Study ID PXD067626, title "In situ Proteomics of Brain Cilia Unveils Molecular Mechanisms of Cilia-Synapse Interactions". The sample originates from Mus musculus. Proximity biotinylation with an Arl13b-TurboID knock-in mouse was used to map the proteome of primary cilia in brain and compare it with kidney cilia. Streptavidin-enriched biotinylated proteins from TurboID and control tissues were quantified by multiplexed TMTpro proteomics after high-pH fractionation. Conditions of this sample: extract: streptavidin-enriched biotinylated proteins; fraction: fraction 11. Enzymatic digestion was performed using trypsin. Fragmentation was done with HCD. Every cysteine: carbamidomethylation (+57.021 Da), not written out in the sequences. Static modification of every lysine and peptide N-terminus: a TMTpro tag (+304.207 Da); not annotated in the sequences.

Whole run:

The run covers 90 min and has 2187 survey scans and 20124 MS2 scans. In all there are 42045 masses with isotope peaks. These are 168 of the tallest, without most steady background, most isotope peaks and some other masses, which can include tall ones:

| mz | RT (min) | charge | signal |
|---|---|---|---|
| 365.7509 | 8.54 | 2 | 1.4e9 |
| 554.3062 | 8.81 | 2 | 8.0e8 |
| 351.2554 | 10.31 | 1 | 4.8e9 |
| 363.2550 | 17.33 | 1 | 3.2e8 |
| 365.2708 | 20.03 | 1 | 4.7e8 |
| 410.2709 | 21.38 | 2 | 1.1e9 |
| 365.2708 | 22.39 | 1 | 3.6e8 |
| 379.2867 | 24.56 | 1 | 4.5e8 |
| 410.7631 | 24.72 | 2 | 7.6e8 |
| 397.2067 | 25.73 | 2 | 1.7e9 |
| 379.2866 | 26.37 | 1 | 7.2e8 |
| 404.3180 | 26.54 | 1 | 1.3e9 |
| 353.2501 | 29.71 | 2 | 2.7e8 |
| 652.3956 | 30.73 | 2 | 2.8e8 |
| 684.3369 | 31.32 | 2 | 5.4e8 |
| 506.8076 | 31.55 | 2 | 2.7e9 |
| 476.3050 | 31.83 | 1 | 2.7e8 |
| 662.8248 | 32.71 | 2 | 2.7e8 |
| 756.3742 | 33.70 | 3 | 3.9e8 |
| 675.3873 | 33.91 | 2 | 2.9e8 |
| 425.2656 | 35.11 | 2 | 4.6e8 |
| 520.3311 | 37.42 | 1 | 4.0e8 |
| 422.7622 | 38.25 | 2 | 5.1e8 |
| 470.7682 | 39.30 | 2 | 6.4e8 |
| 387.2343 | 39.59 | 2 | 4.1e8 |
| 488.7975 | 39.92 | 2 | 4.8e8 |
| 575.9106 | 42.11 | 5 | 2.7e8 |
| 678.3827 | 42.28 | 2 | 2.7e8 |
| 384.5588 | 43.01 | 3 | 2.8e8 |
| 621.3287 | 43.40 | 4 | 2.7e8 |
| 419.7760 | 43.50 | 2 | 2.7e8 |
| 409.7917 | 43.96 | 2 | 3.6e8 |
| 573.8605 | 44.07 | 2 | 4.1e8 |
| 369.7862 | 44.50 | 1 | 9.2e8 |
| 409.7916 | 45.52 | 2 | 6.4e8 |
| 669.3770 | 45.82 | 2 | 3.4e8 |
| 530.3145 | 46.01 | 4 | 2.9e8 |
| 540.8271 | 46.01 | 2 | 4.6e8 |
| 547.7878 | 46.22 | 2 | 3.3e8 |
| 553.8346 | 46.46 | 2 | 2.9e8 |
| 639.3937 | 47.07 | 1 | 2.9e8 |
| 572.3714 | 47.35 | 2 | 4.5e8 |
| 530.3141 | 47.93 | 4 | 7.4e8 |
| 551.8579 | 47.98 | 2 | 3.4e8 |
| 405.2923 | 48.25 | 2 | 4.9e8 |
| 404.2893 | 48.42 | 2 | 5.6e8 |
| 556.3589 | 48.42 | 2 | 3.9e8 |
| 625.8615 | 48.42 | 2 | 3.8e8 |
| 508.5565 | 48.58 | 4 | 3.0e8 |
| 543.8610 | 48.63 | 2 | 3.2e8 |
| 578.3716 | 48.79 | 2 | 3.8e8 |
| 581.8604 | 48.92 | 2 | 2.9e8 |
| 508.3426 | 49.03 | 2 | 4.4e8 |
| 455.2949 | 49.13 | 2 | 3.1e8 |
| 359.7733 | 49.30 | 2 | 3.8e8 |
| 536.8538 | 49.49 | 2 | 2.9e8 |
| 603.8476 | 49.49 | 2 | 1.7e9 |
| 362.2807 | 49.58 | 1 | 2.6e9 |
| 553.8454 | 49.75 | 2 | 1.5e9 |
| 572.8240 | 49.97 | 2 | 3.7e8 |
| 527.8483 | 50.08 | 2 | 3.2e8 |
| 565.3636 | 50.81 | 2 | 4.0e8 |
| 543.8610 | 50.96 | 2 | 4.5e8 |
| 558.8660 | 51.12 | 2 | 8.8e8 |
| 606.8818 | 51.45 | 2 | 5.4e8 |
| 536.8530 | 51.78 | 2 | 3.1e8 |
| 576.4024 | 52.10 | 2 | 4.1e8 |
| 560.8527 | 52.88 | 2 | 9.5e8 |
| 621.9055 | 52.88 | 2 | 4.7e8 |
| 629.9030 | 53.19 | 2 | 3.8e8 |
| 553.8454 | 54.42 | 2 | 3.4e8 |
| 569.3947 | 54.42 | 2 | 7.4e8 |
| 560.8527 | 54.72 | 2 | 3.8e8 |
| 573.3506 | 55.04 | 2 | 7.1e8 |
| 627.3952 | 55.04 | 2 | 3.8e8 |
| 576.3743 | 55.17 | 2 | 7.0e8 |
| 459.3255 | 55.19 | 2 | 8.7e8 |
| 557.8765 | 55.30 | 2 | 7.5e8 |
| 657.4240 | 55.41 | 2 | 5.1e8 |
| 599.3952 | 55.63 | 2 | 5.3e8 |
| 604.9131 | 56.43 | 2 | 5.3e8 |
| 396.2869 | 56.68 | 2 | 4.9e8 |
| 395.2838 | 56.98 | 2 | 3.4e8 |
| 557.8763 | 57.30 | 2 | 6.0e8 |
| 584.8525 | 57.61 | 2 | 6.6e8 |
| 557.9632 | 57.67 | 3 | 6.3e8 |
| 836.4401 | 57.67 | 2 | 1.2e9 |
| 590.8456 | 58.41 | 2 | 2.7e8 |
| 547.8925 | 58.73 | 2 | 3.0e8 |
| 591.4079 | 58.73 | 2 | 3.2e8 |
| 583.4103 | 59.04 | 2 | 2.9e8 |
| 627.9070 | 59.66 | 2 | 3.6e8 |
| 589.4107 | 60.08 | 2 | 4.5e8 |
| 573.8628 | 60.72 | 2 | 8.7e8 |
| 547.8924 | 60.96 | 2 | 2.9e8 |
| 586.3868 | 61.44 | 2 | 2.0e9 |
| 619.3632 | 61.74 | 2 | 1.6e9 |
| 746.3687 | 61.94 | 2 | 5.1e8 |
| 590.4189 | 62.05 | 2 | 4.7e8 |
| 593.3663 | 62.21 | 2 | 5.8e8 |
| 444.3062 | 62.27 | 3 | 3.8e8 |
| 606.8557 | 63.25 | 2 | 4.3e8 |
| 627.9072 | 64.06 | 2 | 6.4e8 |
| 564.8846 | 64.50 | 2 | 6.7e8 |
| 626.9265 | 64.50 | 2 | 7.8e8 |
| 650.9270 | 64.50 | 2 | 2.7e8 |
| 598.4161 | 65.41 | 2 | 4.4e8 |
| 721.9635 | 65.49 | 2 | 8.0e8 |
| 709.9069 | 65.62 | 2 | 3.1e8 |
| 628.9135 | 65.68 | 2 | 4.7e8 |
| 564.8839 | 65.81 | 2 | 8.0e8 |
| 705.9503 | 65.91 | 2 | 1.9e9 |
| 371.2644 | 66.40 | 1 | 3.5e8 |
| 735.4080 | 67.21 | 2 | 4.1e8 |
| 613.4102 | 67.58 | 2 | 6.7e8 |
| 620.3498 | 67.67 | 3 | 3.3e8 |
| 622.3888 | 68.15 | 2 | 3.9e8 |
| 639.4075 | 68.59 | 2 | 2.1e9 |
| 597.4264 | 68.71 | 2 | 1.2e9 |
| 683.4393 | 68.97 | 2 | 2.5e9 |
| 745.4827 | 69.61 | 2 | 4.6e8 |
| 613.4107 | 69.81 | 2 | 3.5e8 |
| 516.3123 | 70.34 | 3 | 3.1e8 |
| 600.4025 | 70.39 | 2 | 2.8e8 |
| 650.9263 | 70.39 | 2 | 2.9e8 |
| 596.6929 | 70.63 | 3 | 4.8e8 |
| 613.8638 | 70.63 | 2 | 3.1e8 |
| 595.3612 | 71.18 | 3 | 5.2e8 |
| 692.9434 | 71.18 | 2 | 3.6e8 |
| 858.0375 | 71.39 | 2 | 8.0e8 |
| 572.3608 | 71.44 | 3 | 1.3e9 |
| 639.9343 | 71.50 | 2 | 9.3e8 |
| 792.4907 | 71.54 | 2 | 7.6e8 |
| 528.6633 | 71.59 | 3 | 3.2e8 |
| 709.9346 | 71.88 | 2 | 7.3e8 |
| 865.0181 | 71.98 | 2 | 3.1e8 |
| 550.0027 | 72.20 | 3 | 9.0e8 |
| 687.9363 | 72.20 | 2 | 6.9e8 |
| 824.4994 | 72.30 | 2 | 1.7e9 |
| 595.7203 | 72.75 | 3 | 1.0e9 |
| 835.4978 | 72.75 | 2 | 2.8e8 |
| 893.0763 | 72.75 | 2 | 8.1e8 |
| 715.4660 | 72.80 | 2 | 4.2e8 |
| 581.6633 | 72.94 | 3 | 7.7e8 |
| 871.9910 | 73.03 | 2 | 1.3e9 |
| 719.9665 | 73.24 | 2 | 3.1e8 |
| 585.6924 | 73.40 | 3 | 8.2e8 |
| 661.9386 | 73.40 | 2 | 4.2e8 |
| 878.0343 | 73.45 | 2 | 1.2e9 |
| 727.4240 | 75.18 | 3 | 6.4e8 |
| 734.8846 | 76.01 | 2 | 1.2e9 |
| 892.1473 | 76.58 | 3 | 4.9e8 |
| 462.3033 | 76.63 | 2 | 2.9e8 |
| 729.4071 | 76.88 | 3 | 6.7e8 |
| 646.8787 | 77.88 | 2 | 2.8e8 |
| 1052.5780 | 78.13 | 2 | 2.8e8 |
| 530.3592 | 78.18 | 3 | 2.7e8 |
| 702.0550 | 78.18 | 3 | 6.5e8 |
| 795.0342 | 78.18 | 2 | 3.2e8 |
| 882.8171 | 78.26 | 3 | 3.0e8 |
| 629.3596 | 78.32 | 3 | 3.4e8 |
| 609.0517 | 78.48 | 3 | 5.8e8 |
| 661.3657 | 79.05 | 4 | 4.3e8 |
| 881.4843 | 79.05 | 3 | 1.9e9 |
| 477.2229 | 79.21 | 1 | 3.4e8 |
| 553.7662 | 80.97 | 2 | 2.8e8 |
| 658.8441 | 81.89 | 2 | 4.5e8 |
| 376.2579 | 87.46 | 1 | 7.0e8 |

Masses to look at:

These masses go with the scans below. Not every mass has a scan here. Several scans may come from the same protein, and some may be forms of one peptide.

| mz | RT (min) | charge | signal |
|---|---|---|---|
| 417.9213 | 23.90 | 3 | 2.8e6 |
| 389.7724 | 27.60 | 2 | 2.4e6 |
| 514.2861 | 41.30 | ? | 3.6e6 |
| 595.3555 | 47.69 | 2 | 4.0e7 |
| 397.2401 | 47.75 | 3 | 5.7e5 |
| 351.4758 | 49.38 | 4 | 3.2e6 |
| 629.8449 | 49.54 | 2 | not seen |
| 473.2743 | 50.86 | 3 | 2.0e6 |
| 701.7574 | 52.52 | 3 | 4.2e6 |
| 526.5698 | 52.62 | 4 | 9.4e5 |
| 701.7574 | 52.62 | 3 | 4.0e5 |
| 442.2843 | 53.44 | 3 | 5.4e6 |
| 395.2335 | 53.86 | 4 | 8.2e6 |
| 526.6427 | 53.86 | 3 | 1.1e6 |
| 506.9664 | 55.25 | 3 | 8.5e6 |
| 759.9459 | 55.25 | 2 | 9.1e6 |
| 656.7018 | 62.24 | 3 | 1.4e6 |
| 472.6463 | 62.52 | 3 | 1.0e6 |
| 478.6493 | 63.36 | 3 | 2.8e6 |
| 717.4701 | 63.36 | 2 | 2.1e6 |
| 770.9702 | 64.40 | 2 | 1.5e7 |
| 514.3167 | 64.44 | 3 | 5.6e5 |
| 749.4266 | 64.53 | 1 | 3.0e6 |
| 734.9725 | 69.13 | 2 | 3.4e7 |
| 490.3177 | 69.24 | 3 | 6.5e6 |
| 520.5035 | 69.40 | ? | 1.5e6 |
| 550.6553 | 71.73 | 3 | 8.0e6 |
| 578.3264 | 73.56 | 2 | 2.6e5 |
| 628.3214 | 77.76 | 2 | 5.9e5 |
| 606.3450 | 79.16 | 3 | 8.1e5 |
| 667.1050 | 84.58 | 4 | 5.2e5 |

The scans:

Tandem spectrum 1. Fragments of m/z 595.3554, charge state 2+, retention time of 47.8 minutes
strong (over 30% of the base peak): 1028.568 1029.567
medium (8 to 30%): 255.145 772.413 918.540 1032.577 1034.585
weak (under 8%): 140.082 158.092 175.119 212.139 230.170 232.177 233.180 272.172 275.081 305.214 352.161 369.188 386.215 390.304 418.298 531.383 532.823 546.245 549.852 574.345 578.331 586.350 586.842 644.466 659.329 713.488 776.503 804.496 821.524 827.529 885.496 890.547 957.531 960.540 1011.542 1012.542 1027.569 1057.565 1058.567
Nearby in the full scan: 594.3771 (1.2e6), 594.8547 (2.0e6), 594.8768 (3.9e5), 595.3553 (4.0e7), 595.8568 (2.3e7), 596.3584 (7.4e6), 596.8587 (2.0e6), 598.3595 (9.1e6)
Top candidate: LLLCNPR, probability 0.99
From: Neurofibromin (Nf1, Q04690)
Peak assignments: 158.092 is y1-NH3 | 175.119 is y1 | 255.145 is y2-NH3 | 272.172 is y2 | 305.214 is tag ion | 369.188 is y3-NH3 | 386.215 is y3 | 390.304 is a1 | 418.298 is b1 | 531.383 is b2 | 546.245 is y4 | 586.350 is p-H2O(2+) | 586.842 is p-NH3(2+) | 644.466 is b3 | 659.329 is y5 | 772.413 is y6 | 776.503 is a4 | 804.496 is b4 | 890.547 is a5 | 918.540 is b5

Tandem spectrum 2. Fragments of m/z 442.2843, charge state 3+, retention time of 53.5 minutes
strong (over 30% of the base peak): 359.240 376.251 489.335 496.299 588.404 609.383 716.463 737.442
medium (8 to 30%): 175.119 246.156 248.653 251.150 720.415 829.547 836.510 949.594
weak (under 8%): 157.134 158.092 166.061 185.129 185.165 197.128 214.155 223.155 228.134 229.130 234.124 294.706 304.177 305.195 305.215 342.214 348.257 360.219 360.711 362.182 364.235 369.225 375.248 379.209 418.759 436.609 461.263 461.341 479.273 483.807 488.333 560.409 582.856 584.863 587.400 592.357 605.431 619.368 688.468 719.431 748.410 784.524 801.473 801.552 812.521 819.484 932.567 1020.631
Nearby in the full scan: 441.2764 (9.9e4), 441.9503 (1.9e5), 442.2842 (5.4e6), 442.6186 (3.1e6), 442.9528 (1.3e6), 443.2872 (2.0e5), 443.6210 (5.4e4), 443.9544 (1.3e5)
Top candidate: ALVQLHLAR, probability 0.99
From: F-box/LRR-repeat protein 15 (Fbxl15, Q91W61)
Peak assignments: 157.134 is internal-LA-CO | 158.092 is y1-NH3 | 175.119 is y1 | 185.129 is internal-LA | 223.155 is internal-LH-CO | 228.134 is internal-VQ | 229.130 is y2-NH3 | 246.156 is y2 | 248.653 is y4(2+) | 251.150 is internal-LH | 305.195 is y5(2+) | 305.215 is tag ion | 342.214 is y3-NH3 | 348.257 is a1 | 359.240 is y3 | 360.711 is y6-NH3(2+) | 364.235 is internal-LHL | 369.225 is y6(2+) | 376.251 is b1 | 379.209 is internal-QLH | 418.759 is y7(2+) | 436.609 is p-NH3(3+) | 461.341 is a2 | 479.273 is y4-NH3 | 483.807 is b6(2+) | 489.335 is b2 | 496.299 is y4 | 560.409 is a3 | 588.404 is b3 | 592.357 is y5-NH3 | 609.383 is y5 | 688.468 is a4 | 716.463 is b4 | 720.415 is y6-NH3 | 737.442 is y6 | 801.552 is a5 | 812.521 is b5-NH3 | 819.484 is y7-NH3 | 829.547 is b5 | 836.510 is y7 | 932.567 is y8-NH3 | 949.594 is y8

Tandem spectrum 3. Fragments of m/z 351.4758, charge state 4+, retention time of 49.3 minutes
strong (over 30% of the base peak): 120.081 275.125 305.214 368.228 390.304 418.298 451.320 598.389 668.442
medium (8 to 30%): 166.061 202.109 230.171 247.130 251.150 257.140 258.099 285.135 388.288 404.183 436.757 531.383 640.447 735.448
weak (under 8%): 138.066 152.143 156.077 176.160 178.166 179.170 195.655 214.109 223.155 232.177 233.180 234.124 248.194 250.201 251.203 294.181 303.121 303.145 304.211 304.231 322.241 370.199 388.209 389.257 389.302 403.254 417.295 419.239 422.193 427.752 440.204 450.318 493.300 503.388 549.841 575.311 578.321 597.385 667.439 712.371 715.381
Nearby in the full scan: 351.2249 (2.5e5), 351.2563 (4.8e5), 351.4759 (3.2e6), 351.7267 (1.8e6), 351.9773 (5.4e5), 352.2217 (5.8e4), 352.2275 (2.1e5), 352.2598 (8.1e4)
Top candidate: LIHADPK with an M+1 precursor, probability 0.90
From: Neurofibromin (Nf1, Q04690)
Peak assignments: 305.214 is tag ion | 390.304 is a1 | 418.298 is b1 | 427.752 is b5(2+) | 451.320 is y1 | 503.388 is a2 | 531.383 is b2 | 640.447 is a3 | 668.442 is b3

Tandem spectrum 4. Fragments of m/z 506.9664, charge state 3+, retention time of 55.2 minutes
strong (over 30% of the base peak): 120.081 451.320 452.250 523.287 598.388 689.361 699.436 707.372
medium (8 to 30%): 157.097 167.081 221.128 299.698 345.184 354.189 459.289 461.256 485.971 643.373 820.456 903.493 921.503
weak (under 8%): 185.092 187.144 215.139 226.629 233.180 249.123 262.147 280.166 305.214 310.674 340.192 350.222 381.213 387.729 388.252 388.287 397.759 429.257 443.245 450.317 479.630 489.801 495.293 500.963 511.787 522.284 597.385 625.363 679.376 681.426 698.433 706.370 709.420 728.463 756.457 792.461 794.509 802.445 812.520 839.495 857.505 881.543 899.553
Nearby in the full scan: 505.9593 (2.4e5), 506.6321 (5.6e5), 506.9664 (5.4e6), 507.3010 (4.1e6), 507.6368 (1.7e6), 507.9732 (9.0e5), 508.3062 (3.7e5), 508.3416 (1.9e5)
Top candidate: M[+15.9949]APSLTFK, probability 0.99
From: Neurofibromin (Nf1, Q04690)
Peak assignments: 120.081 is imm(F) | 157.097 is internal-PS-CO | 167.081 is internal-PS-H2O | 185.092 is internal-PS | 187.144 is internal-LT-CO | 215.139 is internal-LT | 221.128 is internal-TF-CO | 249.123 is internal-TF | 299.698 is y2(2+) | 305.214 is tag ion | 350.222 is y3(2+) | 397.759 is y4-H2O(2+) | 451.320 is y1 | 452.250 is b1 | 459.289 is b2-CH4SO | 489.801 is y6-H2O(2+) | 495.293 is a2 | 500.963 is p-H2O(3+) | 523.287 is b2 | 598.388 is y2 | 643.373 is b4-CH4SO | 679.376 is a4 | 681.426 is y3-H2O | 689.361 is b4-H2O | 699.436 is y3 | 707.372 is b4 | 756.457 is b5-CH4SO | 792.461 is a5 | 794.509 is y4-H2O | 802.445 is b5-H2O | 812.520 is y4 | 820.456 is b5 | 857.505 is b6-CH4SO | 881.543 is y5-H2O | 899.553 is y5 | 903.493 is b6-H2O | 921.503 is b6

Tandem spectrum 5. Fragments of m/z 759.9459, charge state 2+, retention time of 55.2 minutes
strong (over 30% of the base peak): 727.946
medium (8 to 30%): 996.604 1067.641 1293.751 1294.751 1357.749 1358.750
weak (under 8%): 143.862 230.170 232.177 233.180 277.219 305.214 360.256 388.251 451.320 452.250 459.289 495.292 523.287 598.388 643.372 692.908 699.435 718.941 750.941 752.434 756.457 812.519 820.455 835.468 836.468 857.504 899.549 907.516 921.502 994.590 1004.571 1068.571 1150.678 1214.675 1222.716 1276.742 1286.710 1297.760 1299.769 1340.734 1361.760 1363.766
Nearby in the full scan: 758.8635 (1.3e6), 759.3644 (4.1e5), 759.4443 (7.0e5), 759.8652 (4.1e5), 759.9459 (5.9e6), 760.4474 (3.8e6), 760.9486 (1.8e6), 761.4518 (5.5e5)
The same neutral mass as scan 4, in a different charge state and at about the same time. The peaks in common include scan 4's b2, b5, b6, y1, y2, y3, y4 and y5.
Top candidate: M[+15.9949]APSLTFK, probability 0.99
From: Neurofibromin (Nf1, Q04690)
Peak assignments: 305.214 is tag ion | 451.320 is y1 | 452.250 is b1 | 459.289 is b2-CH4SO | 495.292 is a2 | 523.287 is b2 | 598.388 is y2 | 643.372 is b4-CH4SO | 699.435 is y3 | 727.946 is p-CH4SO(2+) | 750.941 is p-H2O(2+) | 756.457 is b5-CH4SO | 812.519 is y4 | 820.455 is b5 | 857.504 is b6-CH4SO | 899.549 is y5 | 921.502 is b6 | 996.604 is y6 | 1004.571 is b7-CH4SO | 1067.641 is y7 | 1068.571 is b7

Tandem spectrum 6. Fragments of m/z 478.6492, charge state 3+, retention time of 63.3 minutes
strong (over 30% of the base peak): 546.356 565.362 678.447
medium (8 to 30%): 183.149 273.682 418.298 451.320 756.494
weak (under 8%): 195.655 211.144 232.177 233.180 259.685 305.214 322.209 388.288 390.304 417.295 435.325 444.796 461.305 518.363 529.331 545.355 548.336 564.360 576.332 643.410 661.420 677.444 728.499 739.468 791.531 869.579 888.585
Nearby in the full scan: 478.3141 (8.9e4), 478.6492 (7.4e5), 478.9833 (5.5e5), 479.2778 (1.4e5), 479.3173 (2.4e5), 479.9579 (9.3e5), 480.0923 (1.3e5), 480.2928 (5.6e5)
Top candidate: LQPLLNK, probability 0.99
From: Neurofibromin (Nf1, Q04690)
Peak assignments: 183.149 is internal-PL-CO | 211.144 is internal-PL | 305.214 is tag ion | 390.304 is a1 | 418.298 is b1 | 444.796 is y5(2+) | 451.320 is y1 | 518.363 is a2 | 529.331 is b2-NH3 | 546.356 is b2 | 548.336 is y2-NH3 | 565.362 is y2 | 643.410 is b3 | 661.420 is y3-NH3 | 678.447 is y3 | 728.499 is a4 | 739.468 is b4-NH3 | 756.494 is b4 | 791.531 is y4 | 869.579 is b5 | 888.585 is y5

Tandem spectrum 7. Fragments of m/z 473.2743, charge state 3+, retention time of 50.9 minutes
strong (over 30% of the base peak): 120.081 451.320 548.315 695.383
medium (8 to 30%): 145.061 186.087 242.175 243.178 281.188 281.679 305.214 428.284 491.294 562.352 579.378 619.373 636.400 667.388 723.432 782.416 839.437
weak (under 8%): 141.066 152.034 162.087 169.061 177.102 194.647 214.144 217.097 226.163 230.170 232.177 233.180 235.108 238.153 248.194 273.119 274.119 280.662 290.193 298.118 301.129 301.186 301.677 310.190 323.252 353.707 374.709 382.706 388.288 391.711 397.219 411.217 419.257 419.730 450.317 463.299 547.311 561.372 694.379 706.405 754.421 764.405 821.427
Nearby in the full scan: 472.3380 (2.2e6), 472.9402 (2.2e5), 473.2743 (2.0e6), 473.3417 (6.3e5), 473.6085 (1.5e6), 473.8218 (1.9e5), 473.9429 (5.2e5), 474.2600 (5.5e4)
Top candidate: WGFSGQK, probability 0.99
From: UDP-glucose:glycoprotein glucosyltransferase 1 (Uggt1, Q6P5E4)
Peak assignments: 120.081 is imm(F) | 145.061 is internal-SG | 186.087 is internal-GQ | 217.097 is internal-FS-H2O | 226.163 is y1(2+) | 235.108 is internal-FS | 273.119 is internal-SGQ | 281.679 is y2-NH3(2+) | 290.193 is y2(2+) | 305.214 is tag ion | 310.190 is y3-NH3(2+) | 353.707 is y4-NH3(2+) | 451.320 is y1 | 463.299 is a1 | 491.294 is b1 | 548.315 is b2 | 562.352 is y2-NH3 | 579.378 is y2 | 619.373 is y3-NH3 | 636.400 is y3 | 667.388 is a3 | 695.383 is b3 | 706.405 is y4-NH3 | 723.432 is y4 | 754.421 is a4 | 764.405 is b4-H2O | 782.416 is b4 | 821.427 is b5-H2O | 839.437 is b5

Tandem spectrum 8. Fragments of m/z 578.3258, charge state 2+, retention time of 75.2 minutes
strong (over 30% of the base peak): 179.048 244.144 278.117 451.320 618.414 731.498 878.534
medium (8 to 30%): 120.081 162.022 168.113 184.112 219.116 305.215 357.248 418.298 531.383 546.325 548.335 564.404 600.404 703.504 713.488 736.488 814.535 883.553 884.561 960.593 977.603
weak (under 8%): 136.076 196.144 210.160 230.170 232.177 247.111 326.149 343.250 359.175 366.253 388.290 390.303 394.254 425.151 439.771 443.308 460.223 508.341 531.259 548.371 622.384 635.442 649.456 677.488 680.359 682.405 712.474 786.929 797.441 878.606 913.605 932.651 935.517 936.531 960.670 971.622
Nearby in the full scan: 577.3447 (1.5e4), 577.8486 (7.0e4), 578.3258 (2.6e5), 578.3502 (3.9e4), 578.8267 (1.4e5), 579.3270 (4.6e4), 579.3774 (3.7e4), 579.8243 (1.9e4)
Top candidate: LLSLM[+15.9949]VC, probability 0.99
From: Neurofibromin (Nf1, Q04690)
Peak assignments: 179.048 is y1 | 219.116 is internal-M[+15.9949]V-CO | 247.111 is internal-M[+15.9949]V | 278.117 is y2 | 305.215 is tag ion | 390.303 is a1 | 418.298 is b1 | 425.151 is y3 | 531.383 is b2 | 546.325 is p-CH4SO(2+) | 600.404 is b3-H2O | 618.414 is b3 | 703.504 is a4 | 713.488 is b4-H2O | 731.498 is b4 | 814.535 is b5-CH4SO | 878.534 is b5 | 913.605 is b6-CH4SO | 977.603 is b6

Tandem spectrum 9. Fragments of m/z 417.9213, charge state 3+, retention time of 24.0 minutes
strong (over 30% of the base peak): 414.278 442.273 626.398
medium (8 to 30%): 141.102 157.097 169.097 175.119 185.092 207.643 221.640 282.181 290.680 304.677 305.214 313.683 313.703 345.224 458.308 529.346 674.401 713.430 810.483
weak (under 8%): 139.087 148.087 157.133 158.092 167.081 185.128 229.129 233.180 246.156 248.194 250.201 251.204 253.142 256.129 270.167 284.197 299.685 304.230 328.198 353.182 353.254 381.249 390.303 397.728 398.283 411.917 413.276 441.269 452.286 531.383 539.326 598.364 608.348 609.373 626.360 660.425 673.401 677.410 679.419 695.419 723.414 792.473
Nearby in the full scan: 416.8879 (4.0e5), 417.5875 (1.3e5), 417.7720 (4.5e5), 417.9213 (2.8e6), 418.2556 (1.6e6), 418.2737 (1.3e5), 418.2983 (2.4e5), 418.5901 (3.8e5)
Top candidate: HPSPAIVAR, probability 0.99
From: Neurofibromin (Nf1, Q04690)
Peak assignments: 141.102 is internal-PA-CO | 157.097 is internal-PS-CO | 157.133 is internal-AI-CO | 158.092 is y1-NH3 | 167.081 is internal-PS-H2O | 169.097 is internal-PA | 175.119 is y1 | 185.092 is internal-PS | 185.128 is internal-AI | 221.640 is b1(2+) | 229.129 is y2-NH3 | 246.156 is y2 | 256.129 is internal-SPA | 270.167 is b2(2+) | 282.181 is internal-PAI | 284.197 is internal-AIV | 304.677 is b3-H2O(2+) | 305.214 is tag ion | 313.683 is b3(2+) | 313.703 is y6(2+) | 328.198 is y3-NH3 | 345.224 is y3 | 353.182 is internal-PSPA | 381.249 is internal-PAIV | 397.728 is b5(2+) | 411.917 is p-H2O(3+) | 414.278 is a1 | 442.273 is b1 | 452.286 is internal-PAIVA | 458.308 is y4 | 529.346 is y5 | 539.326 is b2 | 598.364 is a3 | 608.348 is b3-H2O | 609.373 is y6-NH3 | 626.360 is b3 | 626.398 is y6 | 695.419 is y7-H2O | 713.430 is y7 | 723.414 is b4 | 792.473 is y8-H2O | 810.483 is y8

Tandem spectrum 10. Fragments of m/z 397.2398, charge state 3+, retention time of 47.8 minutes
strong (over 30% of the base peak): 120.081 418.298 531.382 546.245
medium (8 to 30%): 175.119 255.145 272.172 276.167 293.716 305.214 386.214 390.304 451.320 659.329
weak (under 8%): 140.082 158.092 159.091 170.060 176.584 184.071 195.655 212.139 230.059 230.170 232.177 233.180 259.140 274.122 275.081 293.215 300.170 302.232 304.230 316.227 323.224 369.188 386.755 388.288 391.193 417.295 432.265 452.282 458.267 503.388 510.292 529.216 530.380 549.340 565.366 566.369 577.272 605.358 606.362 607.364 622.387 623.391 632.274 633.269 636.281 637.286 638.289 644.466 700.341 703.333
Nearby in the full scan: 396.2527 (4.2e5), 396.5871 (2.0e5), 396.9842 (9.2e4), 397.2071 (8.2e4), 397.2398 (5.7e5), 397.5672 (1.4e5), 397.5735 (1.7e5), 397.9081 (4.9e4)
The same neutral mass as scan 1, in a different charge state and at about the same time. The peaks in common include scan 1's b1, b2, b3, y1, y2, y3, y4 and y5.
Top candidate: LLLCNPR, probability 0.99
From: Neurofibromin (Nf1, Q04690)
Peak assignments: 158.092 is y1-NH3 | 175.119 is y1 | 255.145 is y2-NH3 | 272.172 is y2 | 274.122 is internal-LC | 275.081 is internal-CN | 305.214 is tag ion | 369.188 is y3-NH3 | 386.214 is y3 | 390.304 is a1 | 418.298 is b1 | 503.388 is a2 | 529.216 is y4-NH3 | 531.382 is b2 | 546.245 is y4 | 644.466 is b3 | 659.329 is y5

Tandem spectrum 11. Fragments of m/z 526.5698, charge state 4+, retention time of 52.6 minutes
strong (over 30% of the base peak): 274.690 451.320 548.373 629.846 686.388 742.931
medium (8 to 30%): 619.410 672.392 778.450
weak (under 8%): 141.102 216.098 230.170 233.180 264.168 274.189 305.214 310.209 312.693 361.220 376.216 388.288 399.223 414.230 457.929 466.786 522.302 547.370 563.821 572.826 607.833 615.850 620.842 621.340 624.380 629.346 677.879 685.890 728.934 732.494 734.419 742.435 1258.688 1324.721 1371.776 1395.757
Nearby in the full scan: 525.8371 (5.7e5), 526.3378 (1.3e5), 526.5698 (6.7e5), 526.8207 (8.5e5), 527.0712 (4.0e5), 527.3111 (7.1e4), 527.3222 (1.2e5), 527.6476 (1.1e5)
Top candidate: YRPPPQTNLLAPK, probability 0.99
From: Protein-tyrosine kinase 2-beta (Ptk2b, Q9QVP9)
Peak assignments: 216.098 is internal-TN | 274.690 is y2(2+) | 305.214 is tag ion | 310.209 is y3(2+) | 312.693 is b2(2+) | 361.220 is b3(2+) | 451.320 is y1 | 522.302 is b6(2+) | 548.373 is y2 | 563.821 is b7-H2O(2+) | 572.826 is b7(2+) | 619.410 is y3 | 620.842 is b8-H2O(2+) | 621.340 is b8-NH3(2+) | 624.380 is b2 | 629.846 is b8(2+) | 677.879 is b9-NH3(2+) | 686.388 is b9(2+) | 732.494 is y4 | 734.419 is b10-NH3(2+) | 742.931 is b10(2+) | 778.450 is b11(2+) | 1258.688 is b8 | 1371.776 is b9

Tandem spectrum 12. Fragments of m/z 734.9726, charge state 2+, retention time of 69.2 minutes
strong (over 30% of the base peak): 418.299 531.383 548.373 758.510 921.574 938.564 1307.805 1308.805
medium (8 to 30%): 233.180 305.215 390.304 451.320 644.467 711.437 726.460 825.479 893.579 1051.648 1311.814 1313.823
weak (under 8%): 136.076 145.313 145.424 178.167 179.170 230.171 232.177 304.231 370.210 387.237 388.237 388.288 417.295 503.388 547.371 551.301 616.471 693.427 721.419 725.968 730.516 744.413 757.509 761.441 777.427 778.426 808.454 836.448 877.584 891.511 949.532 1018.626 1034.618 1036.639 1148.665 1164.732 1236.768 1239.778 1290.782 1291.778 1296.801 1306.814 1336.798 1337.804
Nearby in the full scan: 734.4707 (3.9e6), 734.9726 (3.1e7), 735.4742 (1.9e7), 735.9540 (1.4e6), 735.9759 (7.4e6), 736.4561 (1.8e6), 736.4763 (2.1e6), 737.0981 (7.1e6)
Top candidate: LILNYPK, probability 0.99
From: Neurofibromin (Nf1, Q04690)
Peak assignments: 136.076 is imm(Y) | 305.215 is tag ion | 390.304 is a1 | 418.299 is b1 | 451.320 is y1 | 503.388 is a2 | 531.383 is b2 | 548.373 is y2 | 616.471 is a3 | 644.467 is b3 | 693.427 is y3-H2O | 711.437 is y3 | 725.968 is p-H2O(2+) | 726.460 is p-NH3(2+) | 730.516 is a4 | 758.510 is b4 | 808.454 is y4-NH3 | 825.479 is y4 | 893.579 is a5 | 921.574 is b5 | 938.564 is y5 | 1018.626 is b6 | 1034.618 is y6-NH3 | 1051.648 is y6

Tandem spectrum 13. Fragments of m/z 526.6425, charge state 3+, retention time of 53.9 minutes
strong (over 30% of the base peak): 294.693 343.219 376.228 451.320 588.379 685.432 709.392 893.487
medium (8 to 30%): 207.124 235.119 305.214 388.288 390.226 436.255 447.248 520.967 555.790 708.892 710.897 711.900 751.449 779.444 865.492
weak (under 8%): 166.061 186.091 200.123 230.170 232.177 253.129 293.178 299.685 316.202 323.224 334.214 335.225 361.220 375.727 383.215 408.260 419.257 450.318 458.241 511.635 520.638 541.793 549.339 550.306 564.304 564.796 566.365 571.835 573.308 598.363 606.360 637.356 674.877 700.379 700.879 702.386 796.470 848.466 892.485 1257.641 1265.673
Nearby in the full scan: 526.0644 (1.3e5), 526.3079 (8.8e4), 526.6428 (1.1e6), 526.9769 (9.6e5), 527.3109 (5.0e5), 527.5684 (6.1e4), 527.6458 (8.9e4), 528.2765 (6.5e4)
Top candidate: MLT[-18.0106]FNPHK, probability 0.90
From: Mitogen-activated protein kinase 1 (Mapk1, P63085) (or a close relative)
Peak assignments: 207.124 is internal-PH-CO | 235.119 is internal-PH | 294.693 is y2(2+) | 305.214 is tag ion | 343.219 is y3(2+) | 408.260 is a1 | 436.255 is b1 | 451.320 is y1 | 458.241 is internal-LT[-18.0106]FN | 520.638 is p-H2O(3+) | 520.967 is p-NH3(3+) | 549.339 is b2 | 555.790 is b7-NH3(2+) | 564.304 is b7(2+) | 571.835 is y7(2+) | 588.379 is y2 | 685.432 is y3 | 751.449 is a4 | 779.444 is b4 | 865.492 is a5 | 893.487 is b5

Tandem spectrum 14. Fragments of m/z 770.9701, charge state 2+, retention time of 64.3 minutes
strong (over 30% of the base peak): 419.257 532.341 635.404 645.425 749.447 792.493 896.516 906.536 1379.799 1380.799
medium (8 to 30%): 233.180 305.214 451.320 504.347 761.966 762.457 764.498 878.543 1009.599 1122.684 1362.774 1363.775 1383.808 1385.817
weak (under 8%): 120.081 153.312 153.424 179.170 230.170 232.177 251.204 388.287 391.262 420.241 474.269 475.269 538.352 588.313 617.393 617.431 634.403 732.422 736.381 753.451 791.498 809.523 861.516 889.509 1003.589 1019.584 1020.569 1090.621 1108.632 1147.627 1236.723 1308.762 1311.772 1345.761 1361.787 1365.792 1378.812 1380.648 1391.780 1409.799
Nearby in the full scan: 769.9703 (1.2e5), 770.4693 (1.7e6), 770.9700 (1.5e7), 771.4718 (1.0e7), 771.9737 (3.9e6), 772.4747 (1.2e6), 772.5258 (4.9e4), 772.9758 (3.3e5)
Top candidate: NLLFNPSK, probability 0.99
From: Neurofibromin (Nf1, Q04690)
Peak assignments: 120.081 is imm(F) | 305.214 is tag ion | 391.262 is a1 | 419.257 is b1 | 451.320 is y1 | 504.347 is a2 | 532.341 is b2 | 538.352 is y2 | 617.393 is y3-H2O | 617.431 is a3 | 635.404 is y3 | 645.425 is b3 | 732.422 is y4-NH3 | 749.447 is y4 | 761.966 is p-H2O(2+) | 762.457 is p-NH3(2+) | 764.498 is a4 | 792.493 is b4 | 878.543 is a5 | 889.509 is b5-NH3 | 896.516 is y5 | 906.536 is b5 | 1003.589 is b6 | 1009.599 is y6 | 1090.621 is b7 | 1122.684 is y7

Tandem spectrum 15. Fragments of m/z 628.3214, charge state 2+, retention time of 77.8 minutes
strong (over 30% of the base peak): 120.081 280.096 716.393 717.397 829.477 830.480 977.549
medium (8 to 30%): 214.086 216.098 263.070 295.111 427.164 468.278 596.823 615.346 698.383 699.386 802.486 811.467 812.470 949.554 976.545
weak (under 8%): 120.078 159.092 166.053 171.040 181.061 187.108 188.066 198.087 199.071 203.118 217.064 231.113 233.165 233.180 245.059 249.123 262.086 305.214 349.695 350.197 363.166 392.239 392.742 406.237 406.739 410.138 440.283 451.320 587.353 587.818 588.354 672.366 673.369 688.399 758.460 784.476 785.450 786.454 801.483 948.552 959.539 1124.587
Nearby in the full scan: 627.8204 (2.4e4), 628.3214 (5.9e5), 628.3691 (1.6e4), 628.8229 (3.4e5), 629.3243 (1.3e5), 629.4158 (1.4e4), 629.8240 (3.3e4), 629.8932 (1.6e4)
Top candidate: YFTLFM[+15.9949]N, probability 0.98
From: Neurofibromin (Nf1, Q04690)
Peak assignments: 120.081 is imm(F) | 216.098 is y2-CH4SO | 231.113 is internal-FT-H2O | 249.123 is internal-FT | 262.086 is y2-H2O | 263.070 is y2-NH3 | 280.096 is y2 | 295.111 is internal-FM[+15.9949] | 305.214 is tag ion | 363.166 is y3-CH4SO | 410.138 is y3-NH3 | 427.164 is y3 | 440.283 is a1 | 468.278 is b1 | 587.353 is a2 | 615.346 is b2 | 688.399 is a3 | 698.383 is b3-H2O | 716.393 is b3 | 801.483 is a4 | 811.467 is b4-H2O | 829.477 is b4 | 948.552 is a5 | 976.545 is b5

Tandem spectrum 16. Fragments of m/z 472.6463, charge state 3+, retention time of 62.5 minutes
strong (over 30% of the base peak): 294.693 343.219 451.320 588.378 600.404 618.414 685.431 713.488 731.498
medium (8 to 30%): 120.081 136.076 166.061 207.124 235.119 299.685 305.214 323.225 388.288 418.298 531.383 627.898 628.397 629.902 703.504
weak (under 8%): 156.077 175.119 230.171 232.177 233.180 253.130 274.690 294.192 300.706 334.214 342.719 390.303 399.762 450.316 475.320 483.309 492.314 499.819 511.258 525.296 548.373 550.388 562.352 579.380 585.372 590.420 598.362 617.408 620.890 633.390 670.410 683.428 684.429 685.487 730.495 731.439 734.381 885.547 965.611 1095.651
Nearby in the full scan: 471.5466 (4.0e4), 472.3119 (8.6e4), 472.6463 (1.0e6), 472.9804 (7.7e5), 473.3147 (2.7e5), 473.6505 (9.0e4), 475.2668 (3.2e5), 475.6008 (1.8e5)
Top candidate: LLSLPHK, probability 0.99
From: Mitogen-activated protein kinase 1 (Mapk1, P63085)
Peak assignments: 207.124 is internal-PH-CO | 235.119 is internal-PH | 294.693 is y2(2+) | 305.214 is tag ion | 343.219 is y3(2+) | 390.303 is a1 | 399.762 is y4(2+) | 418.298 is b1 | 451.320 is y1 | 483.309 is b6(2+) | 499.819 is y6(2+) | 531.383 is b2 | 588.378 is y2 | 590.420 is a3 | 600.404 is b3-H2O | 618.414 is b3 | 685.431 is y3 | 703.504 is a4 | 713.488 is b4-H2O | 731.498 is b4 | 885.547 is y5 | 965.611 is b6

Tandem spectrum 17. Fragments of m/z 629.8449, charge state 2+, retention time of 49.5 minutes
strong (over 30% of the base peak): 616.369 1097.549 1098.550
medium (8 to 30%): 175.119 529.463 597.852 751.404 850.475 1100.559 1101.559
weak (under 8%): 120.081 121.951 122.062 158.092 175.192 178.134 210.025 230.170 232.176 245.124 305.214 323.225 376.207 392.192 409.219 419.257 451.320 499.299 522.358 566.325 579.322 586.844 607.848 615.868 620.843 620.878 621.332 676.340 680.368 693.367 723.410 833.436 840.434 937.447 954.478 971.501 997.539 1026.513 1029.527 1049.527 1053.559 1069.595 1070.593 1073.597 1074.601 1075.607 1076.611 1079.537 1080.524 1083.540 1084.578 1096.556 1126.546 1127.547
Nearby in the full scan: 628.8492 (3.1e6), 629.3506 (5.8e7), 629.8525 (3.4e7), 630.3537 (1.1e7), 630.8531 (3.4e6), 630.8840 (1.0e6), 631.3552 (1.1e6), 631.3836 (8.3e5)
Top candidate: NFNAVFSR, probability 0.99
From: Neurofibromin (Nf1, Q04690)
Peak assignments: 120.081 is imm(F) | 158.092 is y1-NH3 | 175.119 is y1 | 245.124 is y2-NH3 | 305.214 is tag ion | 392.192 is y3-NH3 | 409.219 is y3 | 419.257 is b1 | 566.325 is b2 | 579.322 is y5 | 620.843 is p-H2O(2+) | 621.332 is p-NH3(2+) | 676.340 is y6-NH3 | 680.368 is b3 | 693.367 is y6 | 723.410 is a4 | 751.404 is b4 | 840.434 is y7 | 850.475 is b5 | 997.539 is b6 | 1084.578 is b7

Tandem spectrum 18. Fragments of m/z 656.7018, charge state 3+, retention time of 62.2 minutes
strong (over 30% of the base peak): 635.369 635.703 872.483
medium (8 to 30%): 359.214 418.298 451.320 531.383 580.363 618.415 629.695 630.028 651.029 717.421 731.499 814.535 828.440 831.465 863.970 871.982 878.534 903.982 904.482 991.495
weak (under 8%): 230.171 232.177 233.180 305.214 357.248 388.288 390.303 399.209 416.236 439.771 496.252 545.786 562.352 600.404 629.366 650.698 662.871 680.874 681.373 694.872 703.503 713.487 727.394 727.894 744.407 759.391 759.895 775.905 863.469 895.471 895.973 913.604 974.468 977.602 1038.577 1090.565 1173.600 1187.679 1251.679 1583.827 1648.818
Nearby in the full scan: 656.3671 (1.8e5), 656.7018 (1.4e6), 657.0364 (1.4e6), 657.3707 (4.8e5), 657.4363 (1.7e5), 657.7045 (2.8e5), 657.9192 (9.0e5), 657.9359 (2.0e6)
Relative to scan 8, the neutral mass is about 812.45 Da heavier. Recurring here: that scan's b1, b2, b3, b4, b5 and b6. Moved by the same mass: that scan's y1 to 991.495 (y5 here), y2 to 1090.565 (y6 here).
Top candidate: LLSLM[+15.9949]VCNHEK, probability 0.99
From: Neurofibromin (Nf1, Q04690)
Peak assignments: 305.214 is tag ion | 359.214 is y3(2+) | 390.303 is a1 | 416.236 is y4(2+) | 418.298 is b1 | 451.320 is y1 | 496.252 is y5(2+) | 531.383 is b2 | 545.786 is y6(2+) | 562.352 is y2-H2O | 580.363 is y2 | 600.404 is b3-H2O | 618.415 is b3 | 635.369 is p-CH4SO(3+) | 635.703 is p-CH4SO(3+) M+1 | 650.698 is p-H2O(3+) | 651.029 is p-NH3(3+) | 694.872 is b9(2+) | 703.503 is a4 | 713.487 is b4-H2O | 717.421 is y3 | 731.499 is b4 | 759.391 is b10(2+) | 759.895 is b10(2+) M+1 | 775.905 is y10(2+) | 814.535 is b5-CH4SO | 831.465 is y4 | 878.534 is b5 | 913.604 is b6-CH4SO | 974.468 is y5-NH3 | 977.602 is b6 | 991.495 is y5 | 1090.565 is y6 | 1173.600 is y7-CH4SO | 1187.679 is b8-CH4SO | 1251.679 is b8

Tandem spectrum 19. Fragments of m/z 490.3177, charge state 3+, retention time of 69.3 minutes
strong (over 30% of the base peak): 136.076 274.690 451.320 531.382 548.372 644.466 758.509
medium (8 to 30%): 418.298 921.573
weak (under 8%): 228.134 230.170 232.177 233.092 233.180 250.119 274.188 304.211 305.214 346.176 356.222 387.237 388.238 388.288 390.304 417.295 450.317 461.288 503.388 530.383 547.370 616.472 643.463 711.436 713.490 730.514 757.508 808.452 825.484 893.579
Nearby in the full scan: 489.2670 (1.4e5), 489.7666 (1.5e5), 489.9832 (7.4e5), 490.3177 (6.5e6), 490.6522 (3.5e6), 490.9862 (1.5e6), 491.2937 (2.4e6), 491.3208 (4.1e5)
The same neutral mass as scan 12, at another charge and at about the same time. Recurring here: scan 12's b2, b3, b4, b5, y1, y2, y3 and y4.
Top candidate: LILNYPK, probability 0.98
From: Neurofibromin (Nf1, Q04690)
Peak assignments: 136.076 is imm(Y) | 228.134 is internal-LN | 274.690 is y2(2+) | 305.214 is tag ion | 356.222 is y3(2+) | 390.304 is a1 | 418.298 is b1 | 451.320 is y1 | 503.388 is a2 | 531.382 is b2 | 548.372 is y2 | 616.472 is a3 | 644.466 is b3 | 711.436 is y3 | 730.514 is a4 | 758.509 is b4 | 808.452 is y4-NH3 | 825.484 is y4 | 893.579 is a5 | 921.573 is b5

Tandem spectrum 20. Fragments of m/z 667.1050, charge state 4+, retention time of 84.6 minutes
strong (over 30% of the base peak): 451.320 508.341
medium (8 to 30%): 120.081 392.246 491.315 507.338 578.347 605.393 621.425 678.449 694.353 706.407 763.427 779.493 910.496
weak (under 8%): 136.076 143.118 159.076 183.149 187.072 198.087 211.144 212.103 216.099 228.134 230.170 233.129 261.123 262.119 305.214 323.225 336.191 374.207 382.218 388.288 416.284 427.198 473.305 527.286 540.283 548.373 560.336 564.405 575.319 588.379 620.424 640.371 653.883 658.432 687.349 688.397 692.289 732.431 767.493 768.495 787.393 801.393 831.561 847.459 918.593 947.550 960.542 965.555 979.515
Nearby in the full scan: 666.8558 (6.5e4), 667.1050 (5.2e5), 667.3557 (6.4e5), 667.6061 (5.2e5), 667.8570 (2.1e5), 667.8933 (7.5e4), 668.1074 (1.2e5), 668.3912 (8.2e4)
Top candidate: none found

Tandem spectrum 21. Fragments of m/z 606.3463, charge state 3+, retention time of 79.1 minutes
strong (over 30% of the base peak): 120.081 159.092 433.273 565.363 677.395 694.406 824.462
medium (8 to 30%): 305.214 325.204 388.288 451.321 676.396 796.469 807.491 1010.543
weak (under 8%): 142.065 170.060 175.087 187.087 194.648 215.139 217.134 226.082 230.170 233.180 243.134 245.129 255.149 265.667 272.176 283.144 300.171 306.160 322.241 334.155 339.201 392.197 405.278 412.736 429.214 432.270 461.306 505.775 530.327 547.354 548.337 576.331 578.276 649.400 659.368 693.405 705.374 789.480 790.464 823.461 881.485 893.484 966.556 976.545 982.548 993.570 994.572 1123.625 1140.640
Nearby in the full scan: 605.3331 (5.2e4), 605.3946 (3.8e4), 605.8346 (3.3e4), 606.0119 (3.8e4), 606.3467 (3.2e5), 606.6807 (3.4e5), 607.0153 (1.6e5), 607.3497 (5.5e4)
Top candidate: QPFFWLENK, probability 0.99
From: Protein-tyrosine kinase 2-beta (Ptk2b, Q9QVP9)
Peak assignments: 120.081 is imm(F) | 159.092 is imm(W) | 215.139 is internal-LE-CO | 217.134 is internal-PF-CO | 243.134 is internal-LE | 245.129 is internal-PF | 272.176 is internal-WL-CO | 300.171 is internal-WL | 305.214 is tag ion | 306.160 is internal-FW-CO | 334.155 is internal-FW | 392.197 is internal-PFF | 405.278 is a1 | 429.214 is internal-WLE | 433.273 is b1 | 451.321 is y1 | 530.327 is b2 | 547.354 is y2-H2O | 548.337 is y2-NH3 | 565.363 is y2 | 578.276 is internal-PFFW | 649.400 is a3 | 676.396 is y3-H2O | 677.395 is b3 | 694.406 is y3 | 789.480 is y4-H2O | 790.464 is y4-NH3 | 796.469 is a4 | 807.491 is y4 | 824.462 is b4 | 976.545 is y5-NH3 | 982.548 is a5 | 993.570 is y5 | 994.572 is y5 M+1 | 1010.543 is b5 | 1123.625 is b6 | 1140.640 is y6

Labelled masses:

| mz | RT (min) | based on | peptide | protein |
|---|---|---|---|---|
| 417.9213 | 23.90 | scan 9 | HPSPAIVAR | Nf1 |
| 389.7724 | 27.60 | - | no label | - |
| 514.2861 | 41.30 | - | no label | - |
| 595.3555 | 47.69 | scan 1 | LLLCNPR | Nf1 |
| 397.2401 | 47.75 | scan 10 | LLLCNPR | Nf1 |
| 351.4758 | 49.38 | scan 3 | LIHADPK with an M+1 precursor | Nf1 |
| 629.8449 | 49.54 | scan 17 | NFNAVFSR | Nf1 |
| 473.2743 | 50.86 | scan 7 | WGFSGQK | Uggt1 |
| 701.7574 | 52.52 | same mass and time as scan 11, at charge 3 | YRPPPQTNLLAPK | Ptk2b |
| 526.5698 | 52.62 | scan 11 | YRPPPQTNLLAPK | Ptk2b |
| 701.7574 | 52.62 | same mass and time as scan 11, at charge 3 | YRPPPQTNLLAPK | Ptk2b |
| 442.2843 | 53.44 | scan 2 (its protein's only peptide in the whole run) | ALVQLHLAR | Fbxl15 (rests on one peptide) |
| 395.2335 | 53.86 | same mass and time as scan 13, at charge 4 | MLT[-18.0106]FNPHK | Mapk1 (or a close relative) |
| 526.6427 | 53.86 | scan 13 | MLT[-18.0106]FNPHK | Mapk1 (or a close relative) |
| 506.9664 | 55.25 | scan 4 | M[+15.9949]APSLTFK | Nf1 |
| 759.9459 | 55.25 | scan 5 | M[+15.9949]APSLTFK | Nf1 |
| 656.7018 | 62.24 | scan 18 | LLSLM[+15.9949]VCNHEK | Nf1 |
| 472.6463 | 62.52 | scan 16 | LLSLPHK | Mapk1 |
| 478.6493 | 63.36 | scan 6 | LQPLLNK | Nf1 |
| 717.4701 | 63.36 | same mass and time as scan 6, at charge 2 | LQPLLNK | Nf1 |
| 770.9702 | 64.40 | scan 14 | NLLFNPSK | Nf1 |
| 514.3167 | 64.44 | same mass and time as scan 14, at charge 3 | NLLFNPSK | Nf1 |
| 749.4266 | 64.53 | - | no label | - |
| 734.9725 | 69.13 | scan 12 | LILNYPK | Nf1 |
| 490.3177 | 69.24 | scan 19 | LILNYPK | Nf1 |
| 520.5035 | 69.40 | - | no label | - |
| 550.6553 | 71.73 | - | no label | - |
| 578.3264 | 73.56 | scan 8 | LLSLM[+15.9949]VC | Nf1 |
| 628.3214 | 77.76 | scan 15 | YFTLFM[+15.9949]N | Nf1 |
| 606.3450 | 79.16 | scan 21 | QPFFWLENK | Ptk2b |
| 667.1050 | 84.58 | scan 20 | no label | - |

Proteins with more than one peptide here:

- Scans 1, 3, 4, 5, 6, 8, 9, 10, 12, 14, 15, 17, 18 and 19: 11 peptides of Neurofibromin (Nf1, Q04690). These scans cover residues 149-156, 355-362, 462-469, 499-512, 792-798, 900-910, 1108-1114, 2303-2309 and 2402-2410 of its 2841 residues.
- Scans 11 and 21: 2 peptides of Protein-tyrosine kinase 2-beta (Ptk2b, Q9QVP9). These scans cover residues 624-632 and 722-734 of its 1009 residues.
- Scans 13 and 16: 2 peptides of Mitogen-activated protein kinase 1 (Mapk1, P63085). These scans cover residues 262-268 and 291-298 of its 358 residues. 1 of the peptides could also come from a close relative.